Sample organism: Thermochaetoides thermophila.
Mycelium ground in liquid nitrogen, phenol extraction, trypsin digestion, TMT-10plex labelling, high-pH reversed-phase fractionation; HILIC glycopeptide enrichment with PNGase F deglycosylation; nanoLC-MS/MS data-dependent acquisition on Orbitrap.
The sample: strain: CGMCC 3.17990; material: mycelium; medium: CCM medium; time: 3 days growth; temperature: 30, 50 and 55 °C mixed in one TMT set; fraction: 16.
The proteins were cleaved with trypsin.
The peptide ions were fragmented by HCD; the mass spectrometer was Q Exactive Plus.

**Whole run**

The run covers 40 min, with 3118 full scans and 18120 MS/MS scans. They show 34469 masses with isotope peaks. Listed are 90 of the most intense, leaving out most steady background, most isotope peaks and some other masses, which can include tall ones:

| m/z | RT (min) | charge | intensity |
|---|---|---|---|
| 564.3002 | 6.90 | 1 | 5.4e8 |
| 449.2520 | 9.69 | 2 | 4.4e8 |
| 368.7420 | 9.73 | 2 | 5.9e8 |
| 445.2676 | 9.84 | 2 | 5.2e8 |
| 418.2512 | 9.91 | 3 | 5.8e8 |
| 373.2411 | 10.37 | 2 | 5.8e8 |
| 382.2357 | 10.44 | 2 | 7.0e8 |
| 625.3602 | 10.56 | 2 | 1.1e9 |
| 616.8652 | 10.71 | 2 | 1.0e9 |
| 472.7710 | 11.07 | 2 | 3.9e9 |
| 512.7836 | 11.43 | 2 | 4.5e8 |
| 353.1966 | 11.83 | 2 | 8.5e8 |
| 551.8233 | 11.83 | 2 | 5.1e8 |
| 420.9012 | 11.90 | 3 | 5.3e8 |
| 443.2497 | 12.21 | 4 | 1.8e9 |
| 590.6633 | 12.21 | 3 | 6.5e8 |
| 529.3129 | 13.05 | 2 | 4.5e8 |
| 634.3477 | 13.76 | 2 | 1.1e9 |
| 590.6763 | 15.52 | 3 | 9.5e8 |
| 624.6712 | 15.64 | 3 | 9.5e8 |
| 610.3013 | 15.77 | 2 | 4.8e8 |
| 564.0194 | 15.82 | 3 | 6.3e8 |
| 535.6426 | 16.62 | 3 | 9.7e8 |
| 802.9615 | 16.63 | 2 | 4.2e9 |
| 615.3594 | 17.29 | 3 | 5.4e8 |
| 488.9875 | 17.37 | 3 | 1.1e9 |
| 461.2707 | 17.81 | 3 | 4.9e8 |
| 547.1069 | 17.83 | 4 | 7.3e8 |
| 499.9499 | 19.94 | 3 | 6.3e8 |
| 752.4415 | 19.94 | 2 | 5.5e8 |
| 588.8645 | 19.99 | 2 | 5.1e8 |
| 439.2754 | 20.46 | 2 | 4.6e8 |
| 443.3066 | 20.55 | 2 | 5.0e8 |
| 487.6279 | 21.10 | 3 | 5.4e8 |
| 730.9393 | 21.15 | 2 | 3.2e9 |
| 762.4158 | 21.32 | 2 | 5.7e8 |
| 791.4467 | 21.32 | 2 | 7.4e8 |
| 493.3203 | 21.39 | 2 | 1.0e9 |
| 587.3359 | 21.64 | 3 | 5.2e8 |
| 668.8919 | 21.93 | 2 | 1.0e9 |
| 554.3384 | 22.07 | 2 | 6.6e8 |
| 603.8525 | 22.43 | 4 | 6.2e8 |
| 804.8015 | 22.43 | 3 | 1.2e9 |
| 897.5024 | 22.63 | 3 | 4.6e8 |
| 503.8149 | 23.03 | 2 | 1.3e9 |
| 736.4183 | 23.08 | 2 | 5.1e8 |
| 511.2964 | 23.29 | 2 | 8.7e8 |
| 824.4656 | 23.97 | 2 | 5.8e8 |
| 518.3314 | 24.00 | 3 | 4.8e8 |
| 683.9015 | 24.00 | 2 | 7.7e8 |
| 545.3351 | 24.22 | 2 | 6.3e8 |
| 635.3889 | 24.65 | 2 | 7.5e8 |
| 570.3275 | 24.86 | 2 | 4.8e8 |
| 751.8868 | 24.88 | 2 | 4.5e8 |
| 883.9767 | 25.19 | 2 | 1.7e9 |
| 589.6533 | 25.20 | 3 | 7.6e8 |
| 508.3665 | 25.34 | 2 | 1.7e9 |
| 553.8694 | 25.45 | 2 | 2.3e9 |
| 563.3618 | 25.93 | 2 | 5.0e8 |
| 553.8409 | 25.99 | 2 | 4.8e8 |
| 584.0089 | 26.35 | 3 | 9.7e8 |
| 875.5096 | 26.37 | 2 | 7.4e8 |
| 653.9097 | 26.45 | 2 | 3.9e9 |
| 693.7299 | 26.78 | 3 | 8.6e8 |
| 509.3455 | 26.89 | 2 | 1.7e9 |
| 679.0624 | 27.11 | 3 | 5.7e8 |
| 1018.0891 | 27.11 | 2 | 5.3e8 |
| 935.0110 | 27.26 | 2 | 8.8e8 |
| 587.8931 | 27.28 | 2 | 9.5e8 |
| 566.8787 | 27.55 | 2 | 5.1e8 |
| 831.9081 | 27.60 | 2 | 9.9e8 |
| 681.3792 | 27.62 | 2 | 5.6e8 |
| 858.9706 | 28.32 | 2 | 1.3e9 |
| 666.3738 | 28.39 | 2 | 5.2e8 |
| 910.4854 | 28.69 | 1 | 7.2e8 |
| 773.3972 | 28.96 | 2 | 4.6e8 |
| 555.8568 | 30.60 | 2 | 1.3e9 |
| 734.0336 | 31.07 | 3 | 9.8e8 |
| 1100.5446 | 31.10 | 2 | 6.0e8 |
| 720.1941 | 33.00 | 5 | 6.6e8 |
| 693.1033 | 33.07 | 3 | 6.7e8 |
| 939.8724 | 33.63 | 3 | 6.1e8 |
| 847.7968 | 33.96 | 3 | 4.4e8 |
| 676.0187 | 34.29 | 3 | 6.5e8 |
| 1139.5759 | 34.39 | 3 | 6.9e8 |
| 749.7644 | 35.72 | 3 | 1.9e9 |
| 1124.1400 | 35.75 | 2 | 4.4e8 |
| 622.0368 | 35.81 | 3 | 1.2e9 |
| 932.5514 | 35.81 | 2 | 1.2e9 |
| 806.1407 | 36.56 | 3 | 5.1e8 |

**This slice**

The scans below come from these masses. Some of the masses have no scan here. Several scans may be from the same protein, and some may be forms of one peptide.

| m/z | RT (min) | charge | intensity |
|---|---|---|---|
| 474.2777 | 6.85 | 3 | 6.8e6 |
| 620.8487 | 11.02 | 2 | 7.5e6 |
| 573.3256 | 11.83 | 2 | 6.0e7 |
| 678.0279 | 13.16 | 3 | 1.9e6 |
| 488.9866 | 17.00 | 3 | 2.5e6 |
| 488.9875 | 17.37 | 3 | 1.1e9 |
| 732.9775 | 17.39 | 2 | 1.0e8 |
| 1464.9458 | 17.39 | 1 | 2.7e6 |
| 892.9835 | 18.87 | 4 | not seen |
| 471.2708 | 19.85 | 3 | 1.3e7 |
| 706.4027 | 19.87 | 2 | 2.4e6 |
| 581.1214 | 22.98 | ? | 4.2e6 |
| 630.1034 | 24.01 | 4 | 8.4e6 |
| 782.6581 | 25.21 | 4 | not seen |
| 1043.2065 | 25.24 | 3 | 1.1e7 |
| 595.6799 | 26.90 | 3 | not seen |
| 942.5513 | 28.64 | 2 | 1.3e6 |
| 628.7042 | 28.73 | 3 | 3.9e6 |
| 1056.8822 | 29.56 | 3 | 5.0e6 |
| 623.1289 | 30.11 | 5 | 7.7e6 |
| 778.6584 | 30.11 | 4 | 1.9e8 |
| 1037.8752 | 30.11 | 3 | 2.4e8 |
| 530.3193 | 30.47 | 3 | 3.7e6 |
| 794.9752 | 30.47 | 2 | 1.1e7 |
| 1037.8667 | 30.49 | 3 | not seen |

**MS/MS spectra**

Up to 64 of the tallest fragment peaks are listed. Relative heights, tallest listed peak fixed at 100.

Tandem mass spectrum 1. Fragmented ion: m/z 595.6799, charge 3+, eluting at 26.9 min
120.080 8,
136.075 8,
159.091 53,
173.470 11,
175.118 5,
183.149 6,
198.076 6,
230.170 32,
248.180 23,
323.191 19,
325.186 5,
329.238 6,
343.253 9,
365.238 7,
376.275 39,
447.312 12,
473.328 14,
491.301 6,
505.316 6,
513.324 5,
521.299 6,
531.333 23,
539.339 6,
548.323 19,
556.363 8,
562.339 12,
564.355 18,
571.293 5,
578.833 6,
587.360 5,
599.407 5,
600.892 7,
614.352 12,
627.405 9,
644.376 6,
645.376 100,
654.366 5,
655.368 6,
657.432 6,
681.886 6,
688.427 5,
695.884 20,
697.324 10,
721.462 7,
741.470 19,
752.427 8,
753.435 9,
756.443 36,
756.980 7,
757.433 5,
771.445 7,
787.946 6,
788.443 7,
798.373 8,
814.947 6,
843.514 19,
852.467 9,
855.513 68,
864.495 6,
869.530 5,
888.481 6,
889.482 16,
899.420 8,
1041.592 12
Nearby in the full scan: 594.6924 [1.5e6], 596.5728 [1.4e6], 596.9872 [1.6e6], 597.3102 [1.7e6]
Shortlist:
1. [+229.1629]-VTTPINWVPGDK[+229.1629], probability 99%
Protein: Putative mitochondrial peroxiredoxin prx1 protein (CTHT_0047710, G0SAT5, Chaetomium thermophilum)
Peak identities:
159.09 → imm(W)
230.17 → whole tag
323.19 → y4^2
325.19 → internal-PIN
329.24 → b1
376.28 → y1
491.30 → y2
513.32 → b3-18
531.33 → b3
548.32 → y3
645.38 → y4
741.47 → b5
855.51 → b6
1041.59 → b7

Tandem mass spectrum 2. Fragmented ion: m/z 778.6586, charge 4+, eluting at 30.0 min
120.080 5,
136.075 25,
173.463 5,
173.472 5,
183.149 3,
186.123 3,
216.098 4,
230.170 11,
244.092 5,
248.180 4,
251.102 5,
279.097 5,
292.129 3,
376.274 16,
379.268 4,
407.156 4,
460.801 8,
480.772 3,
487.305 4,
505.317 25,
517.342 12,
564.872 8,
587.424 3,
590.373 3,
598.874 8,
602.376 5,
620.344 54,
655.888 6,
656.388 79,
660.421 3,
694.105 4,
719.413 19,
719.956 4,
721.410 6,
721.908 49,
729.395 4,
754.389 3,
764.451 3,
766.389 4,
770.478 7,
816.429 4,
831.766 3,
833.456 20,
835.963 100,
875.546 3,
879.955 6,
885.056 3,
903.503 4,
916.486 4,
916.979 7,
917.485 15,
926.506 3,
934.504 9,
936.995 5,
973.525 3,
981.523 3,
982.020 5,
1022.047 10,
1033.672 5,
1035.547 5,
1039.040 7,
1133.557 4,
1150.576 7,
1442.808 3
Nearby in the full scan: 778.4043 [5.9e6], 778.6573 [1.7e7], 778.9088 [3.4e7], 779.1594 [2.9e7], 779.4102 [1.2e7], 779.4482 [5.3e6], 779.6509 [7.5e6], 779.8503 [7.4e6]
Shortlist:
1. [+229.1629]-K[+229.1629]VAYLYDMIDYQDTTNVDEK[+229.1629], probability 99%
Protein: Putative mitochondrial peroxiredoxin prx1 protein (CTHT_0047710, G0SAT5, Chaetomium thermophilum)
Peak identities:
136.08 → imm(Y)
216.10 → internal-TN
230.17 → whole tag
244.09 → internal-QD
251.10 → internal-YD-28
279.10 → internal-YD
292.13 → internal-YQ
376.27 → y1
379.27 → b3^2
407.16 → internal-DYQ
460.80 → b4^2
487.31 → y2-18
505.32 → y2
517.34 → b5^2
587.42 → b1
598.87 → b6^2
620.34 → y3
656.39 → b7^2
719.41 → y4
721.91 → b8^2
816.43 → y5-17
833.46 → y5
835.96 → b10^2
916.49 → y6-18
934.50 → y6
981.52 → b12^2
982.02 → b12^2 isotope
1033.67 → b5
1035.55 → y7
1039.04 → b13^2
1133.56 → y8-17
1150.58 → y8
1442.81 → b8

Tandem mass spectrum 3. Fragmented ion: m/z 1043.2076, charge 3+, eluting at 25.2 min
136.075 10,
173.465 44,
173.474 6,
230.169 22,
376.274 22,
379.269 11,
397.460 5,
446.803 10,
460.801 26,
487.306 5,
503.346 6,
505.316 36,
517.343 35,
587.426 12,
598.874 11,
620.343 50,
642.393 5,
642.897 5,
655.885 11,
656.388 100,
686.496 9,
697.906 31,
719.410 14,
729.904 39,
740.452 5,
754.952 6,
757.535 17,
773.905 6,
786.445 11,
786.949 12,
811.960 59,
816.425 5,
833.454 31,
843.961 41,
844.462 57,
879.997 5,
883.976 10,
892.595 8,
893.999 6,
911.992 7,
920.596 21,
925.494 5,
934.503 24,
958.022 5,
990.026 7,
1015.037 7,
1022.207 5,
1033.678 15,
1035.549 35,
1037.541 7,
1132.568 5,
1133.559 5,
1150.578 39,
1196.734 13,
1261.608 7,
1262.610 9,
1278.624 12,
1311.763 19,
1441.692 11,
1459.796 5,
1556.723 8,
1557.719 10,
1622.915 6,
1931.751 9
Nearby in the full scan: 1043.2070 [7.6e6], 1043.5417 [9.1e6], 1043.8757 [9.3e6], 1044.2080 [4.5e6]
Relative to scan 2, the neutral mass is about 16.00 Da heavier. The peaks in common include scan 2's y1, y2, y3, y4, y5, y6, y7 and y8. Moved by the same mass, divided by the ion's charge: scan 2's b8^2 to 729.90, b10^2 to 843.96.
Shortlist:
1. [+229.1629]-K[+229.1629]VAYLYDM[+15.9949]IDYQDTTNVDEK[+229.1629], probability 99%
Protein: Putative mitochondrial peroxiredoxin prx1 protein (CTHT_0047710, G0SAT5, Chaetomium thermophilum)
Peak identities:
136.08 → imm(Y)
230.17 → whole tag
376.27 → y1
379.27 → b3^2
460.80 → b4^2
487.31 → y2-18
505.32 → y2
517.34 → b5^2
587.43 → b1
598.87 → b6^2
620.34 → y3
656.39 → b7^2
686.50 → b2
719.41 → y4
729.90 → b8^2
757.54 → b3
786.45 → b9^2
786.95 → b9^2 isotope
816.43 → y5-17
833.45 → y5
843.96 → b10^2
844.46 → b10^2 isotope
892.60 → a4
920.60 → b4
925.49 → b11^2
934.50 → y6
1033.68 → b5
1035.55 → y7
1132.57 → y8-18
1133.56 → y8-17
1150.58 → y8
1196.73 → b6
1261.61 → y9-17
1262.61 → y9-17 isotope
1278.62 → y9
1311.76 → b7
1441.69 → y10
1556.72 → y11
1557.72 → y11 isotope
1622.92 → b10-64

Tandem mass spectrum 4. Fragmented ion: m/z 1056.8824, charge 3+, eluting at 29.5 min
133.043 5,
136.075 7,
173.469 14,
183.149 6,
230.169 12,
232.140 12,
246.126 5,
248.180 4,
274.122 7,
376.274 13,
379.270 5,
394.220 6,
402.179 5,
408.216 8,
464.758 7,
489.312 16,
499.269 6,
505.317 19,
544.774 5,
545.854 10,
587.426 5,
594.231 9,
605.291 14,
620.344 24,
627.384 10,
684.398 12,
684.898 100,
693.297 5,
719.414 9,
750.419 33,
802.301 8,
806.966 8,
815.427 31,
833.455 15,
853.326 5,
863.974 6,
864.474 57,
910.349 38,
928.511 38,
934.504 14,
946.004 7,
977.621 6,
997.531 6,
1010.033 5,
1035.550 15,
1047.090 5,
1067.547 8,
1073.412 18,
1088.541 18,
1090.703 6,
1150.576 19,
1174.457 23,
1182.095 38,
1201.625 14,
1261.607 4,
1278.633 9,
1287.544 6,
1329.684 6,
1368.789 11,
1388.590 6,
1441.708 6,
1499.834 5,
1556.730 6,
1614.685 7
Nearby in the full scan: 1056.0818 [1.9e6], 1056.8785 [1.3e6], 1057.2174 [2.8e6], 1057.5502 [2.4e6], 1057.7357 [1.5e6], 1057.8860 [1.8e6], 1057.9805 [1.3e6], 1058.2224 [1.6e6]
Shortlist: none found

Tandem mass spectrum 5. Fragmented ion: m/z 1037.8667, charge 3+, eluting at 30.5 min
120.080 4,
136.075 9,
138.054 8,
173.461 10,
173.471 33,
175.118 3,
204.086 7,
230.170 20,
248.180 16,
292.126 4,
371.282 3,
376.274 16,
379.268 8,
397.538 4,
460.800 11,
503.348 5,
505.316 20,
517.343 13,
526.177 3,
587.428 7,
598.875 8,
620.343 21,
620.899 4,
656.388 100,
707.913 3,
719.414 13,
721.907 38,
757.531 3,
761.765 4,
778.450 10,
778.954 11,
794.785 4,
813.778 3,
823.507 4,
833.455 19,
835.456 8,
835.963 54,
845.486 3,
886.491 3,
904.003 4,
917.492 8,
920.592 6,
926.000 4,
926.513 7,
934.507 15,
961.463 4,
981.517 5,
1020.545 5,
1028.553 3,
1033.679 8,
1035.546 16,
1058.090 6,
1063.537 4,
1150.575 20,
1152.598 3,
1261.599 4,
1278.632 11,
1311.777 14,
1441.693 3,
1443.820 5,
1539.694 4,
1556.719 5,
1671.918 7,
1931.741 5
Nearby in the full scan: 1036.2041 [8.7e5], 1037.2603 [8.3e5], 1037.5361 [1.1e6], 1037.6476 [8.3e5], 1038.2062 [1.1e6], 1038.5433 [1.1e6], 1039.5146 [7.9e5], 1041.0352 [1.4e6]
The same neutral mass as scan 2, at another charge. Recurring here: scan 2's y1, y2, y3, y4, y5, y6, y7 and y8.
Shortlist:
1. [+229.1629]-K[+229.1629]VAYLYDMIDYQDTTNVDEK[+229.1629], probability 90%
Protein: Putative mitochondrial peroxiredoxin prx1 protein (CTHT_0047710, G0SAT5, Chaetomium thermophilum)
Peak identities:
136.08 → imm(Y)
230.17 → whole tag
292.13 → internal-YQ
376.27 → y1
379.27 → b3^2
460.80 → b4^2
505.32 → y2
517.34 → b5^2
587.43 → b1
598.88 → b6^2
620.34 → y3
656.39 → b7^2
719.41 → y4
721.91 → b8^2
757.53 → b3
778.45 → b9^2
778.95 → b9^2 isotope
833.46 → y5
835.96 → b10^2
917.49 → b11^2
920.59 → b4
934.51 → y6
981.52 → b12^2
1033.68 → b5
1035.55 → y7
1150.58 → y8
1261.60 → y9-17
1278.63 → y9
1311.78 → b7
1441.69 → y10
1539.69 → y11-17
1556.72 → y11

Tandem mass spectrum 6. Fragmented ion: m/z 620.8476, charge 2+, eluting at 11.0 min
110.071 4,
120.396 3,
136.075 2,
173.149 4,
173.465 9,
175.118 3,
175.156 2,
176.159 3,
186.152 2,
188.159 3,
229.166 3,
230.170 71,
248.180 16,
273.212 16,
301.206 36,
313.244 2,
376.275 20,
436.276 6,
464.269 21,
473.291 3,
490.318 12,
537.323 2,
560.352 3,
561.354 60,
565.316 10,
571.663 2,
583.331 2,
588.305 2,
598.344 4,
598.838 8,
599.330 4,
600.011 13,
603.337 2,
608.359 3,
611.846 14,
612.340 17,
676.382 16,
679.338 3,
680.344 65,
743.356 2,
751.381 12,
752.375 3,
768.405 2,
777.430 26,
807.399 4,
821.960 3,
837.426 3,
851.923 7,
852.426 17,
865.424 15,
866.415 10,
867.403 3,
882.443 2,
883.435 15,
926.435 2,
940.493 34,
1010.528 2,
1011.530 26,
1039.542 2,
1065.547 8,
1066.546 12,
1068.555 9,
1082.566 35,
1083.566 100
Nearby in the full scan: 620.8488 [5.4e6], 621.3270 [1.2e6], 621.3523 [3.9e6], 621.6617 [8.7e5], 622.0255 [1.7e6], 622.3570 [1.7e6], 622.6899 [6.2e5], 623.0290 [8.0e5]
Shortlist:
1. [+229.1629]-AYTDANK[+229.1629], probability 99%
Protein: Cytochrome c (CTHT_0002850, G0RZG2, Chaetomium thermophilum)
Peak identities:
136.08 → imm(Y)
230.17 → whole tag
273.21 → a1
301.21 → b1
376.28 → y1
436.28 → a2
464.27 → b2
473.29 → y2-17
490.32 → y2
537.32 → a3
561.35 → y3
565.32 → b3
611.85 → precursor-18^2
612.34 → precursor-17^2
676.38 → y4
680.34 → b4
751.38 → b5
777.43 → y5
837.43 → a6
865.42 → b6
940.49 → y6

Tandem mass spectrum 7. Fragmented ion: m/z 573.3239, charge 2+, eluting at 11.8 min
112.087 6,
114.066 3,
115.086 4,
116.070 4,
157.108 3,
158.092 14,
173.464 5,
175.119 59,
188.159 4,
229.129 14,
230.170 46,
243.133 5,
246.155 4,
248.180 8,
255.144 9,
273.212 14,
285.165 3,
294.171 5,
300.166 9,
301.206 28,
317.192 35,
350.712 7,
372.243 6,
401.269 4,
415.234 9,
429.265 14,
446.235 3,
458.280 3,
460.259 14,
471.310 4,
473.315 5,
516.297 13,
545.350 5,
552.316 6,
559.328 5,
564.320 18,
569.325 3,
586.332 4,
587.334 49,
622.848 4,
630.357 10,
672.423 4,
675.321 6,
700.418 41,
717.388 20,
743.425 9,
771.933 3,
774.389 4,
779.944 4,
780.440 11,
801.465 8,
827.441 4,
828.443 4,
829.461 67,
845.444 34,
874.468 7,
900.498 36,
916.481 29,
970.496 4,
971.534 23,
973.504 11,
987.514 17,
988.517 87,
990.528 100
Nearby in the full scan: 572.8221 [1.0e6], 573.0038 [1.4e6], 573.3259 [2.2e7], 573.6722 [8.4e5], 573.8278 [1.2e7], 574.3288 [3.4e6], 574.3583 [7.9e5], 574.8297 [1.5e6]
Shortlist:
1. [+229.1629]-AQSALEAAR, probability 99%
Protein: RNB domain-containing protein (CTHT_0027950, G0S7F4, Chaetomium thermophilum)
Peak identities:
112.09 → imm(R-17)
157.11 → y1-18
158.09 → y1-17
175.12 → y1
229.13 → y2-17
230.17 → whole tag
243.13 → internal-LE
246.16 → y2
273.21 → a1
300.17 → y3-17
301.21 → b1
317.19 → y3
401.27 → a2
429.27 → b2
446.24 → y4
516.30 → b3
564.32 → precursor-18^2
569.33 → b4-18
587.33 → b4
630.36 → y6
672.42 → a5
700.42 → b5
717.39 → y7
801.47 → a6
827.44 → y8-18
829.46 → b6
845.44 → y8
900.50 → b7
971.53 → b8
Likely also present: [+229.1629]-AAVGAGSMPR, charge 2, m/z 573.32; its peaks: b2 372.24, b3 471.31, y7 675.32, b7 743.43, y8 774.39, b8 874.47

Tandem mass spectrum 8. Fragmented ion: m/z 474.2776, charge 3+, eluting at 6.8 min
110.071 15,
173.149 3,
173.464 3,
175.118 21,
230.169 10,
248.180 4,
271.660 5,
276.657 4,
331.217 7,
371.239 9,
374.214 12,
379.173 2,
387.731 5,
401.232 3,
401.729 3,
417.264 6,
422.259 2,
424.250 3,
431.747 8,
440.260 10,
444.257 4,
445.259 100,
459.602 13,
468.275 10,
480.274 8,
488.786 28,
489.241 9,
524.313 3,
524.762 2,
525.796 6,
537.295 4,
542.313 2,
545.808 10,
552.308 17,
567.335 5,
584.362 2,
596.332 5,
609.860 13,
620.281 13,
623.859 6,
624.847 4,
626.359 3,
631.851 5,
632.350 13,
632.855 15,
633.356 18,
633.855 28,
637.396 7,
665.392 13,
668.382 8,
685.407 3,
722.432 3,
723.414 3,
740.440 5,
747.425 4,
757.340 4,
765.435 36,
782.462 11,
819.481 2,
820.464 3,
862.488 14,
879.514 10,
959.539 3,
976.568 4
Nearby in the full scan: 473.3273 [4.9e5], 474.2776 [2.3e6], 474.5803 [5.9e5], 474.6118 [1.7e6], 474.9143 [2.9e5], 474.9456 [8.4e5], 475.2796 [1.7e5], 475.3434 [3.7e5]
Shortlist:
1. [+229.1629]-TNPPPTGRPVR, probability 99%
Protein: choline-phosphate cytidylyltransferase (CTHT_0045960, G0S9I0, Chaetomium thermophilum)
Peak identities:
175.12 → y1
230.17 → whole tag
331.22 → b1
371.24 → y3
417.26 → a2
431.75 → y8-17^2
440.26 → y8^2
445.26 → b2
468.28 → precursor-18^3
480.27 → y9-17^2
488.79 → y9^2
525.80 → b8^2
537.30 → y10-17^2
542.31 → b3
545.81 → y10^2
567.34 → y5-17
584.36 → y5
623.86 → b10^2
668.38 → y6-17
685.41 → y6
765.44 → y7-17
782.46 → y7
862.49 → y8-17
879.51 → y8
959.54 → y9-17
976.57 → y9

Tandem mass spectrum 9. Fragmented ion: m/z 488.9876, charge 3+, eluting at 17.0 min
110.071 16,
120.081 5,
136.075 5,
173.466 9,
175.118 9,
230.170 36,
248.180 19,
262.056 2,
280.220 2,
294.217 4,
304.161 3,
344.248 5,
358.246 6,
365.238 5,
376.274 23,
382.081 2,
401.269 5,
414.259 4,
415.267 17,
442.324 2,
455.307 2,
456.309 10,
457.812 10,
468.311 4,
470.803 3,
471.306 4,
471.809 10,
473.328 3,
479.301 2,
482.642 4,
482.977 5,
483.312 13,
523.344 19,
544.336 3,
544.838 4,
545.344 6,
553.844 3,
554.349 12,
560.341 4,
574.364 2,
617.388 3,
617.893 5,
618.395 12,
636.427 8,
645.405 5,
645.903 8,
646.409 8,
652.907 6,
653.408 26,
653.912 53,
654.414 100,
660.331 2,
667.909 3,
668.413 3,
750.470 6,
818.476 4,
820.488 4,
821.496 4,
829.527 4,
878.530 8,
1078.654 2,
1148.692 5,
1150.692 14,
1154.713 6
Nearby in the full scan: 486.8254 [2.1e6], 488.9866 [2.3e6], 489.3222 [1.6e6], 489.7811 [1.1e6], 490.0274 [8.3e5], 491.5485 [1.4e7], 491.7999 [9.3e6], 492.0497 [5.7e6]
Shortlist:
1. [+229.1629]-K[+229.1629]GANLFK[+229.1629], probability 99%
Protein: Cytochrome c (CTHT_0002850, G0RZG2, Chaetomium thermophilum)
Peak identities:
120.08 → imm(F)
230.17 → whole tag
294.22 → b1^2
358.25 → b3^2
376.27 → y1
415.27 → b4^2
471.81 → b5^2
483.31 → precursor-17^3
523.34 → y2
545.34 → b6^2
636.43 → y3
750.47 → y4
829.53 → b4
878.53 → y6

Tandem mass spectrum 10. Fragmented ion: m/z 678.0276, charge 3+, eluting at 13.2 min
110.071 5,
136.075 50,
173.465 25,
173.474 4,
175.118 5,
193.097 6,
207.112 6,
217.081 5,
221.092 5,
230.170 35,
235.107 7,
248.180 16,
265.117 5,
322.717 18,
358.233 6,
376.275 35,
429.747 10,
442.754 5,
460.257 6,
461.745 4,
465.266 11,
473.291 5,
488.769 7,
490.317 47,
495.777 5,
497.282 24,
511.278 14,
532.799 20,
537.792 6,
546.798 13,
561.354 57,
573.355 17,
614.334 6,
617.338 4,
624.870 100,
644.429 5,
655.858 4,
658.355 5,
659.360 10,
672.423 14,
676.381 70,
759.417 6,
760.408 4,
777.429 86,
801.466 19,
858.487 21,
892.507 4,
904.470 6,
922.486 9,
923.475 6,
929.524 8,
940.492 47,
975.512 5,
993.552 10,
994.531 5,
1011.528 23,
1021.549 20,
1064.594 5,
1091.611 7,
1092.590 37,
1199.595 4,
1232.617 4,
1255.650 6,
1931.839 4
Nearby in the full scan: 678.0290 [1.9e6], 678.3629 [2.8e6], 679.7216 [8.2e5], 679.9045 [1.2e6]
Relative to scan 6, the neutral mass is about 791.38 Da heavier. Recurring here: scan 6's y1, y2, y3, y4, y5 and y6. Shifted by that mass: scan 6's b1 to 1092.59 (b9 here), b2 to 1255.65 (b10 here).
Shortlist:
1. K[+229.1629]SGAVEGYAYTDANK[+229.1629], probability 60%
2. [+229.1629]-KSGAVEGYAYTDANK[+229.1629], probability 35%
Protein: Cytochrome c (CTHT_0002850, G0RZG2, Chaetomium thermophilum)
Peak identities, assuming the first:
136.08 → imm(Y)
193.10 → internal-GY-28
207.11 → internal-YA-28
217.08 → internal-TD
221.09 → internal-GY
230.17 → whole tag
235.11 → internal-YA
265.12 → internal-YT
376.28 → y1
429.75 → b7^2
461.75 → y6-18^2
473.29 → y2-17
490.32 → y2
511.28 → b8^2
537.79 → b9-18^2
546.80 → b9^2
561.35 → y3
573.36 → b4
644.43 → a5
659.36 → y4-17
672.42 → b5
676.38 → y4
759.42 → y5-18
760.41 → y5-17
777.43 → y5
801.47 → b6
858.49 → b7
922.49 → y6-18
940.49 → y6
993.55 → a8
1011.53 → y7
1021.55 → b8
1064.59 → a9
1092.59 → b9
1255.65 → b10

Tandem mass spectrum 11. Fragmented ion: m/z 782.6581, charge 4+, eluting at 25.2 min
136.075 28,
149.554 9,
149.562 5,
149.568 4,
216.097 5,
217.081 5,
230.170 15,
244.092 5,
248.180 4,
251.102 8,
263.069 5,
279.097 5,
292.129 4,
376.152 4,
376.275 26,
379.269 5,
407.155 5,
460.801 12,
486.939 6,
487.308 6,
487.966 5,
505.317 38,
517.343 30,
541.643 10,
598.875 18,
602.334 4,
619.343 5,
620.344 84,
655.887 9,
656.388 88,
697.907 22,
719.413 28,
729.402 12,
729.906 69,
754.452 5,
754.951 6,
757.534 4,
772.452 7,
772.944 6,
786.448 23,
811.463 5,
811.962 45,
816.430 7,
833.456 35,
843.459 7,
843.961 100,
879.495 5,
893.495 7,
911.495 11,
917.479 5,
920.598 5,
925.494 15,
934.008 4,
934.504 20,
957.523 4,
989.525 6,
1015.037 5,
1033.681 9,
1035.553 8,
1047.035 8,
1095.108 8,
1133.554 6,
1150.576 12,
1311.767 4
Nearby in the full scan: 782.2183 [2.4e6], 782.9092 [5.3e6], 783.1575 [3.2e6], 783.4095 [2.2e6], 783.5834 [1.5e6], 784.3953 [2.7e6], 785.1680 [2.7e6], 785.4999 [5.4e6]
Same neutral mass as scan 3, at another charge and at about the same time. Shared peaks include that scan's y1, y2, y3, y4, y5, y6, y7 and y8.
Shortlist:
1. [+229.1629]-K[+229.1629]VAYLYDM[+15.9949]IDYQDTTNVDEK[+229.1629], probability 99%
Protein: Putative mitochondrial peroxiredoxin prx1 protein (CTHT_0047710, G0SAT5, Chaetomium thermophilum)
Peak identities:
136.08 → imm(Y)
216.10 → internal-TN
217.08 → internal-DT
230.17 → whole tag
244.09 → internal-QD
251.10 → internal-YD-28
263.07 → internal-DM[+15.9949]
279.10 → internal-YD
292.13 → internal-YQ
376.15 → internal-DM[+15.9949]I
376.28 → y1
379.27 → b3^2
407.16 → internal-DYQ
460.80 → b4^2
487.31 → y2-18
505.32 → y2
517.34 → b5^2
598.88 → b6^2
602.33 → y3-18
620.34 → y3
656.39 → b7^2
719.41 → y4
729.91 → b8^2
757.53 → b3
786.45 → b9^2
816.43 → y5-17
833.46 → y5
843.96 → b10^2
917.48 → y6-17
920.60 → b4
925.49 → b11^2
934.50 → y6
989.53 → b12^2
1033.68 → b5
1035.55 → y7
1047.04 → b13^2
1133.55 → y8-17
1150.58 → y8
1311.77 → b7

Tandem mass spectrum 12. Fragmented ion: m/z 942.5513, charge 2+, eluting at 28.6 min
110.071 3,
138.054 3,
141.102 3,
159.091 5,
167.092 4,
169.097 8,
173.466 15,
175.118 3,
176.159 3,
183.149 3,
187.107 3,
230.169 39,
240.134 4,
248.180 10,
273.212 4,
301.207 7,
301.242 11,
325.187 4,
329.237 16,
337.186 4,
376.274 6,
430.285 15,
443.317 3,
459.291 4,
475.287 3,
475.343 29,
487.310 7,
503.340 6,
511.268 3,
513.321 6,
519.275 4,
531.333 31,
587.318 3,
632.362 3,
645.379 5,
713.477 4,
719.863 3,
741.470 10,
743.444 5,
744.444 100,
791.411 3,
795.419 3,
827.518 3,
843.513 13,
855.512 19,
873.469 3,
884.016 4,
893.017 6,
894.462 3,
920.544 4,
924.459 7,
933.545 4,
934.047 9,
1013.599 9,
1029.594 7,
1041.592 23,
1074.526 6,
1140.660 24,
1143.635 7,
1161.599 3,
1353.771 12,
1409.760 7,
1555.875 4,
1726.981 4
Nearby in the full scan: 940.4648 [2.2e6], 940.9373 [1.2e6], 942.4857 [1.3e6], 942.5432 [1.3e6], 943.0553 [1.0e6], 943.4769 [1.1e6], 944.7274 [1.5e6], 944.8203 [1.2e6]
Relative to scan 1, the neutral mass is about 99.07 Da heavier. The peaks in common include scan 1's b1, b3, b5, b6 and b7. Moved by the same mass: that scan's y1 to 475.34 (y2 here), y4 to 744.44 (y5 here).
Shortlist:
1. [+229.1629]-VTTPINWVPGDK[+229.1629]V, probability 99%
Protein: Putative mitochondrial peroxiredoxin prx1 protein (CTHT_0047710, G0SAT5, Chaetomium thermophilum)
Peak identities:
159.09 → imm(W)
230.17 → whole tag
301.24 → a1
325.19 → internal-PIN
329.24 → b1
430.29 → b2
475.34 → y2
503.34 → a3
511.27 → internal-PINW
513.32 → b3-18
531.33 → b3
713.48 → a5
741.47 → b5
744.44 → y5
827.52 → a6
843.51 → y6
855.51 → b6
884.02 → b12^2
933.55 → precursor-18^2
934.05 → precursor-17^2
1013.60 → a7
1029.59 → y7
1041.59 → b7
1140.66 → b8
1143.64 → y8
1353.77 → y10
1409.76 → b11
1555.88 → y12

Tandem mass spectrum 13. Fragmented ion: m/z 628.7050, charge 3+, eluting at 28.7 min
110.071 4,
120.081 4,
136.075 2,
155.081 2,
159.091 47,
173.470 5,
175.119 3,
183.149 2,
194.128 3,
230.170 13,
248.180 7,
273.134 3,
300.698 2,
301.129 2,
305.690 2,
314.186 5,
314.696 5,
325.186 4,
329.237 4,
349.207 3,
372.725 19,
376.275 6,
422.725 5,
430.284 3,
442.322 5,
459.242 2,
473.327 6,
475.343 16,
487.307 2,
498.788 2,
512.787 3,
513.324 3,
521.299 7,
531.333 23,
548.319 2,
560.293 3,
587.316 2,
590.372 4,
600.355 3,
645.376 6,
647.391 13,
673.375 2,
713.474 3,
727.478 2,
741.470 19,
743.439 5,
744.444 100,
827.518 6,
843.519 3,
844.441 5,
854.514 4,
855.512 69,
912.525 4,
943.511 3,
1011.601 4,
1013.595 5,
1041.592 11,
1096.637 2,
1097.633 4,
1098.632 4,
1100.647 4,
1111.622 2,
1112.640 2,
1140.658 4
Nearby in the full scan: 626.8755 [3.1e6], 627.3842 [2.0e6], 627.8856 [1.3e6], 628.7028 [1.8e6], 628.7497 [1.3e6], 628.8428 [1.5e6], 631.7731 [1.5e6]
The same neutral mass as scan 12, at another charge and at about the same time. Shared peaks include scan 12's b3, b5, b6, b7, b8, y2, y5 and y6.
Shortlist:
1. [+229.1629]-VTTPINWVPGDK[+229.1629]V, probability 99%
Protein: Putative mitochondrial peroxiredoxin prx1 protein (CTHT_0047710, G0SAT5, Chaetomium thermophilum)
Peak identities:
155.08 → internal-PG
159.09 → imm(W)
230.17 → whole tag
273.13 → internal-NW-28
301.13 → internal-NW
325.19 → internal-PIN
329.24 → b1
372.73 → y5^2
430.28 → b2
475.34 → y2
513.32 → b3-18
531.33 → b3
590.37 → y3
647.39 → y4
713.47 → a5
741.47 → b5
744.44 → y5
827.52 → a6
843.52 → y6
855.51 → b6
1013.60 → a7
1041.59 → b7
1140.66 → b8

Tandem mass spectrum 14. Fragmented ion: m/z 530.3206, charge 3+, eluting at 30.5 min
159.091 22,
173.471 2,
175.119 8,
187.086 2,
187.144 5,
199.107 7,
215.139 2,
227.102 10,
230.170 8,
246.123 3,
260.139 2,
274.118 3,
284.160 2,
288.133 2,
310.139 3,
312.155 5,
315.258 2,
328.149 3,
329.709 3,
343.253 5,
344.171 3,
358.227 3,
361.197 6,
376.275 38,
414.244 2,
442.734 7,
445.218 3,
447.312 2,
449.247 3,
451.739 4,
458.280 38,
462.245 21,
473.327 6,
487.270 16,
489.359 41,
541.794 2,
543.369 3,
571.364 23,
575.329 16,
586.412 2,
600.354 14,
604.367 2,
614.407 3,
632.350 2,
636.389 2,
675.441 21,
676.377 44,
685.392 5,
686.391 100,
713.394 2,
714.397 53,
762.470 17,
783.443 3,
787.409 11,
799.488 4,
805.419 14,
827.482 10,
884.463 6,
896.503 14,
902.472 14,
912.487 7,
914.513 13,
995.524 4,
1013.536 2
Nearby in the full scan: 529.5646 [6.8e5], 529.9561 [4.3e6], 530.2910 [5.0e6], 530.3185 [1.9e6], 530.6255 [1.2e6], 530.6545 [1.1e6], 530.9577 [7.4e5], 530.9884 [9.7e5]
Shortlist:
1. [+229.1629]-QELNISWLK[+229.1629], probability 99%
Protein: choline-phosphate cytidylyltransferase (CTHT_0045960, G0S9I0, Chaetomium thermophilum)
Peak identities:
159.09 → imm(W)
230.17 → whole tag
329.71 → y3-17^2
358.23 → b1
376.28 → y1
487.27 → b2
489.36 → y2
600.35 → b3
675.44 → y3
714.40 → b4
762.47 → y4
799.49 → a5
827.48 → b5
896.50 → b6-18
914.51 → b6
Likely also present: [+229.1629]-LDIDPETITWR, charge 3, m/z 529.96; its peaks: y1 175.12, y2 361.20, b2 458.28, y3 462.25, b3 571.36, y4 575.33, y5 676.38, b4 686.39, b5 783.44, y6 805.42, y7 902.47, b6 912.49, b7 1013.54

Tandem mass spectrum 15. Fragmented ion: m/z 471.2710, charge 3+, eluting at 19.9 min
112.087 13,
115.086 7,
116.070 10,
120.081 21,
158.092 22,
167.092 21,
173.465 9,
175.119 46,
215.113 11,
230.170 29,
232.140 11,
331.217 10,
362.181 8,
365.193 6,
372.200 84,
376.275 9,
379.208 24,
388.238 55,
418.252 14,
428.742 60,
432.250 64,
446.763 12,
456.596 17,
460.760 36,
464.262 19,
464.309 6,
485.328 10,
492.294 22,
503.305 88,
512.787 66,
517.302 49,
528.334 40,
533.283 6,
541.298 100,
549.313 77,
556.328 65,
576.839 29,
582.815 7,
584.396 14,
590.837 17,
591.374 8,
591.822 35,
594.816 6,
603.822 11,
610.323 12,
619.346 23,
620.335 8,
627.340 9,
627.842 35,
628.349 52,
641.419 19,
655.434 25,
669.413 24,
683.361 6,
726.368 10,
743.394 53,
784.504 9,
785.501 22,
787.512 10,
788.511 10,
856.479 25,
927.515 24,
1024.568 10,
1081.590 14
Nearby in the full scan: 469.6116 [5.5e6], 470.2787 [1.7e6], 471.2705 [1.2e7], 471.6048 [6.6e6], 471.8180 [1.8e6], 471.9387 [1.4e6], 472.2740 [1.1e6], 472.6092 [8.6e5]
Shortlist:
1. [+229.1629]-TGPALH[+57.0215]GLFGR, probability 90%
Protein: Cytochrome c (CTHT_0002850, G0RZG2, Chaetomium thermophilum)
Peak identities:
112.09 → imm(R-17)
120.08 → imm(F)
158.09 → y1-17
175.12 → y1
215.11 → y2-17
230.17 → whole tag
232.14 → y2
331.22 → b1
362.18 → y3-17
365.19 → internal-LH[+57.0215]G
372.20 → y6^2
379.21 → y3
388.24 → b2
428.74 → y7^2
432.25 → b6^2
460.76 → b7^2
464.26 → y8^2
492.29 → y4
512.79 → y9^2
517.30 → b8^2
528.33 → a4
533.28 → internal-PALH[+57.0215]G
541.30 → y10^2
549.31 → y5
556.33 → b4
590.84 → b9^2
619.35 → b10^2
641.42 → a5
669.41 → b5
726.37 → y6-17
743.39 → y6
856.48 → y7
927.52 → y8
1024.57 → y9
1081.59 → y10

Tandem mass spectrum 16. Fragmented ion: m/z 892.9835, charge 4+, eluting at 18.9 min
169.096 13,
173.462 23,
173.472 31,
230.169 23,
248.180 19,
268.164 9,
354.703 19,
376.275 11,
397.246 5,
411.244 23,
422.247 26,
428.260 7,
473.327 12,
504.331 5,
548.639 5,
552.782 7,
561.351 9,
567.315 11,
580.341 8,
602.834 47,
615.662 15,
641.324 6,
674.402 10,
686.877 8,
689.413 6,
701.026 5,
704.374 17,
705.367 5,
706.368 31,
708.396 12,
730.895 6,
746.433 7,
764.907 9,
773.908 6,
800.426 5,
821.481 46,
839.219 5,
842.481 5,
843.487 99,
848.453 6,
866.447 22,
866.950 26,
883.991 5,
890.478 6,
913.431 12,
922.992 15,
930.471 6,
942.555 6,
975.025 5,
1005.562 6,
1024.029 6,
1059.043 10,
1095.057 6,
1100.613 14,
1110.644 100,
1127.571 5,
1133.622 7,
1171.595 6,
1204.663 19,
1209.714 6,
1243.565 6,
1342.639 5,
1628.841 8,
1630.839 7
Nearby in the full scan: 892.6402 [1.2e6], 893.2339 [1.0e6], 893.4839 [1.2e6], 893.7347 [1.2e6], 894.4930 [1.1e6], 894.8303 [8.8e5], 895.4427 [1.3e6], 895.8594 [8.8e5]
Shortlist:
1. [+229.1629]-AAHAQLPSQAPASSANLSNAATAVPAVPGQGQK[+229.1629], probability 99%
Protein: Zn(2)-C6 fungal-type domain-containing protein (CTHT_0015780, G0S229, Chaetomium thermophilum)
Peak identities:
169.10 → internal-AP
230.17 → whole tag
268.16 → internal-AVP
354.70 → b5^2
376.28 → y1
411.24 → b6^2
422.25 → y6^2
504.33 → y2
561.35 → y3
567.32 → b9^2
580.34 → b4
602.83 → b10^2
686.88 → b12^2
689.41 → y4
708.40 → b5
746.43 → y5
764.91 → b14-18^2
773.91 → b14^2
800.43 → b15-18^2
821.48 → b6
843.49 → y6
866.45 → b16^2
866.95 → b16^2 isotope
922.99 → b17^2
942.56 → y7
1005.56 → b8
1059.04 → b20^2
1110.64 → y9
1133.62 → b9
1171.60 → b23-18^2
1204.66 → b10
1209.71 → y10

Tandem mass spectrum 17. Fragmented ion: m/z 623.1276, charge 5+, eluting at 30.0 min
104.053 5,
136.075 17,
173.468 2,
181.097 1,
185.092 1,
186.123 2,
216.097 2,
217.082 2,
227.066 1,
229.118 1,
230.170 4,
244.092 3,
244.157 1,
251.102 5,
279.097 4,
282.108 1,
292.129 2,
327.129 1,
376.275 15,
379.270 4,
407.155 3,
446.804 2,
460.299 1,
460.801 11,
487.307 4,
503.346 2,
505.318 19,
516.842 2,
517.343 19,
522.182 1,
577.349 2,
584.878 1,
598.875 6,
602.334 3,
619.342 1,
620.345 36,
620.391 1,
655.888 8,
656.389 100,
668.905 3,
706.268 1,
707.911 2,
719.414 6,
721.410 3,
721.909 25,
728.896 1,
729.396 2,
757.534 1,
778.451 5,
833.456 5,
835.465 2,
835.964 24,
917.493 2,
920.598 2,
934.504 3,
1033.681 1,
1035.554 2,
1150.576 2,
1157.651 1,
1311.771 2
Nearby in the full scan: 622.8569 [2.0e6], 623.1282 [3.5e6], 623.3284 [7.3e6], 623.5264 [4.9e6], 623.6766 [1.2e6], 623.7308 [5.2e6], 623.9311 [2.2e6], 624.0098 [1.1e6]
Same neutral mass as scan 2, at another charge and at about the same time. Shared peaks include scan 2's y1, y2, y3, y4, y5, y6, y7 and y8.
Shortlist:
1. [+229.1629]-K[+229.1629]VAYLYDMIDYQDTTNVDEK[+229.1629], probability 99%
Protein: Putative mitochondrial peroxiredoxin prx1 protein (CTHT_0047710, G0SAT5, Chaetomium thermophilum)
Peak identities:
104.05 → imm(M)
136.08 → imm(Y)
216.10 → internal-TN
217.08 → internal-DT
229.12 → internal-ID
230.17 → whole tag
244.09 → internal-QD
244.16 → y2-18^2
251.10 → internal-YD-28
279.10 → internal-YD
292.13 → internal-YQ
376.28 → y1
379.27 → b3^2
407.16 → internal-DYQ
460.80 → b4^2
487.31 → y2-18
505.32 → y2
517.34 → b5^2
522.18 → internal-DYQD
598.88 → b6^2
602.33 → y3-18
620.35 → y3
656.39 → b7^2
719.41 → y4
721.91 → b8^2
757.53 → b3
778.45 → b9^2
833.46 → y5
835.96 → b10^2
917.49 → b11^2
920.60 → b4
934.50 → y6
1033.68 → b5
1035.55 → y7
1150.58 → y8
1311.77 → b7

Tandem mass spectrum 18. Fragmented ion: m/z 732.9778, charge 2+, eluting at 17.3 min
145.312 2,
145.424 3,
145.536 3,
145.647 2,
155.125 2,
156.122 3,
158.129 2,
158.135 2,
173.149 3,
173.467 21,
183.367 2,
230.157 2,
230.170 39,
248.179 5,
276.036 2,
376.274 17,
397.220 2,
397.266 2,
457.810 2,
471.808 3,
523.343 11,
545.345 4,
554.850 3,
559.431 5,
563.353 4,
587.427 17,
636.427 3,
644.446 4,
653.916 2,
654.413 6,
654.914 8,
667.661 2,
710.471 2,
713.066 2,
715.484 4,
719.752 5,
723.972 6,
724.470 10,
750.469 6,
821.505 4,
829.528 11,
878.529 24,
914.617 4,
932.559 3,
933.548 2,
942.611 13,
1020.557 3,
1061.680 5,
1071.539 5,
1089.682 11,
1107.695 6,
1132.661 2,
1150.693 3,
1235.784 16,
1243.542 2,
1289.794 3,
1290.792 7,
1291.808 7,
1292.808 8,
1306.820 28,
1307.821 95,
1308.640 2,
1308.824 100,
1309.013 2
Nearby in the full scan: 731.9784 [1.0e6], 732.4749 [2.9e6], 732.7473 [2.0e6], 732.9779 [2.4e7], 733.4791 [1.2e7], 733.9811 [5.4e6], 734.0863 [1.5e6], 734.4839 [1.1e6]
Same neutral mass as scan 9, in a different charge state and at about the same time. Shared peaks include scan 9's b4, b5^2, b6^2, y1, y2, y3, y4 and y6.
Shortlist:
1. [+229.1629]-K[+229.1629]GANLFK[+229.1629], probability 99%
Protein: Cytochrome c (CTHT_0002850, G0RZG2, Chaetomium thermophilum)
Peak identities:
230.17 → whole tag
376.27 → y1
471.81 → b5^2
523.34 → y2
545.35 → b6^2
559.43 → a1
587.43 → b1
636.43 → y3
644.45 → b2
715.48 → b3
723.97 → precursor-18^2
724.47 → precursor-17^2
750.47 → y4
821.51 → y5
829.53 → b4
878.53 → y6
914.62 → a5
942.61 → b5
1061.68 → a6
1089.68 → b6

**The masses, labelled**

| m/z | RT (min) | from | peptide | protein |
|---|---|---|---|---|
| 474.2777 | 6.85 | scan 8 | [+229.1629]-TNPPPTGRPVR | choline-phosphate cytidylyltransferase (G0S9I0) |
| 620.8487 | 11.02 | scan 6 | [+229.1629]-AYTDANK[+229.1629] | Cytochrome c (G0RZG2) |
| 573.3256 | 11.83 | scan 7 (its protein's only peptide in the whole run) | [+229.1629]-AQSALEAAR | RNB domain-containing protein (G0S7F4) (rests on one peptide) |
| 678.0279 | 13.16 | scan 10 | K[+229.1629]SGAVEGYAYTDANK[+229.1629] (site uncertain) | Cytochrome c (G0RZG2) |
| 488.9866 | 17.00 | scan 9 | [+229.1629]-K[+229.1629]GANLFK[+229.1629] | Cytochrome c (G0RZG2) |
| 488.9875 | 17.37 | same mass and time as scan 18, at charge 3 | [+229.1629]-K[+229.1629]GANLFK[+229.1629] | Cytochrome c (G0RZG2) |
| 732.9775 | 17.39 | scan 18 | [+229.1629]-K[+229.1629]GANLFK[+229.1629] | Cytochrome c (G0RZG2) |
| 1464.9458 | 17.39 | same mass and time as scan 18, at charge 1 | [+229.1629]-K[+229.1629]GANLFK[+229.1629] | Cytochrome c (G0RZG2) |
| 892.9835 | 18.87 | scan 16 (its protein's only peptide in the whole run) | [+229.1629]-AAHAQLPSQAPASSANLSNAATAVPAVPGQGQK[+229.1629] | Zn(2)-C6 fungal-type domain-containing protein (G0S229) (rests on one peptide) |
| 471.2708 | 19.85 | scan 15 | [+229.1629]-TGPALH[+57.0215]GLFGR | Cytochrome c (G0RZG2) |
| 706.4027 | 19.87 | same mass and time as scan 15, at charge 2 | [+229.1629]-TGPALH[+57.0215]GLFGR | Cytochrome c (G0RZG2) |
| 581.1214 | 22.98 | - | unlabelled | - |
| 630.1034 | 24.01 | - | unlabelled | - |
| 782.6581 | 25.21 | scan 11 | [+229.1629]-K[+229.1629]VAYLYDM[+15.9949]IDYQDTTNVDEK[+229.1629] | Putative mitochondrial peroxiredoxin prx1 protein (G0SAT5) |
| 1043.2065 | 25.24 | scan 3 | [+229.1629]-K[+229.1629]VAYLYDM[+15.9949]IDYQDTTNVDEK[+229.1629] | Putative mitochondrial peroxiredoxin prx1 protein (G0SAT5) |
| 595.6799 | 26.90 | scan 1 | [+229.1629]-VTTPINWVPGDK[+229.1629] | Putative mitochondrial peroxiredoxin prx1 protein (G0SAT5) |
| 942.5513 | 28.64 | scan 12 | [+229.1629]-VTTPINWVPGDK[+229.1629]V | Putative mitochondrial peroxiredoxin prx1 protein (G0SAT5) |
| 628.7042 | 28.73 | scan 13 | [+229.1629]-VTTPINWVPGDK[+229.1629]V | Putative mitochondrial peroxiredoxin prx1 protein (G0SAT5) |
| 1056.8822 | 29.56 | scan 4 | unlabelled | - |
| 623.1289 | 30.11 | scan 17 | [+229.1629]-K[+229.1629]VAYLYDMIDYQDTTNVDEK[+229.1629] | Putative mitochondrial peroxiredoxin prx1 protein (G0SAT5) |
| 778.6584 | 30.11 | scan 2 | [+229.1629]-K[+229.1629]VAYLYDMIDYQDTTNVDEK[+229.1629] | Putative mitochondrial peroxiredoxin prx1 protein (G0SAT5) |
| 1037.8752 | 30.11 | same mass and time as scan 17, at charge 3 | [+229.1629]-K[+229.1629]VAYLYDMIDYQDTTNVDEK[+229.1629] | Putative mitochondrial peroxiredoxin prx1 protein (G0SAT5) |
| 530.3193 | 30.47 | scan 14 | [+229.1629]-QELNISWLK[+229.1629] | choline-phosphate cytidylyltransferase (G0S9I0) |
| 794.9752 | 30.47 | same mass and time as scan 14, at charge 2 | [+229.1629]-QELNISWLK[+229.1629] | choline-phosphate cytidylyltransferase (G0S9I0) |
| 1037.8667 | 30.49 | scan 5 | [+229.1629]-K[+229.1629]VAYLYDMIDYQDTTNVDEK[+229.1629] | Putative mitochondrial peroxiredoxin prx1 protein (G0SAT5) |

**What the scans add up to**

- Scans 1, 2, 3, 5, 11, 12, 13 and 17: 3 peptides of Putative mitochondrial peroxiredoxin prx1 protein (CTHT_0047710, G0SAT5, Chaetomium thermophilum). These scans cover residues 110-129 and 179-191 of its 225 residues.
- Scans 6, 9, 10, 15 and 18: 4 peptides of Cytochrome c (CTHT_0002850, G0RZG2, Chaetomium thermophilum). These scans cover residues 10-16 and 33-58 of its 108 residues.
- Scans 8 and 14: 2 peptides of choline-phosphate cytidylyltransferase (CTHT_0045960, G0S9I0, Chaetomium thermophilum). These scans cover residues 137-147 and 297-305 of its 460 residues.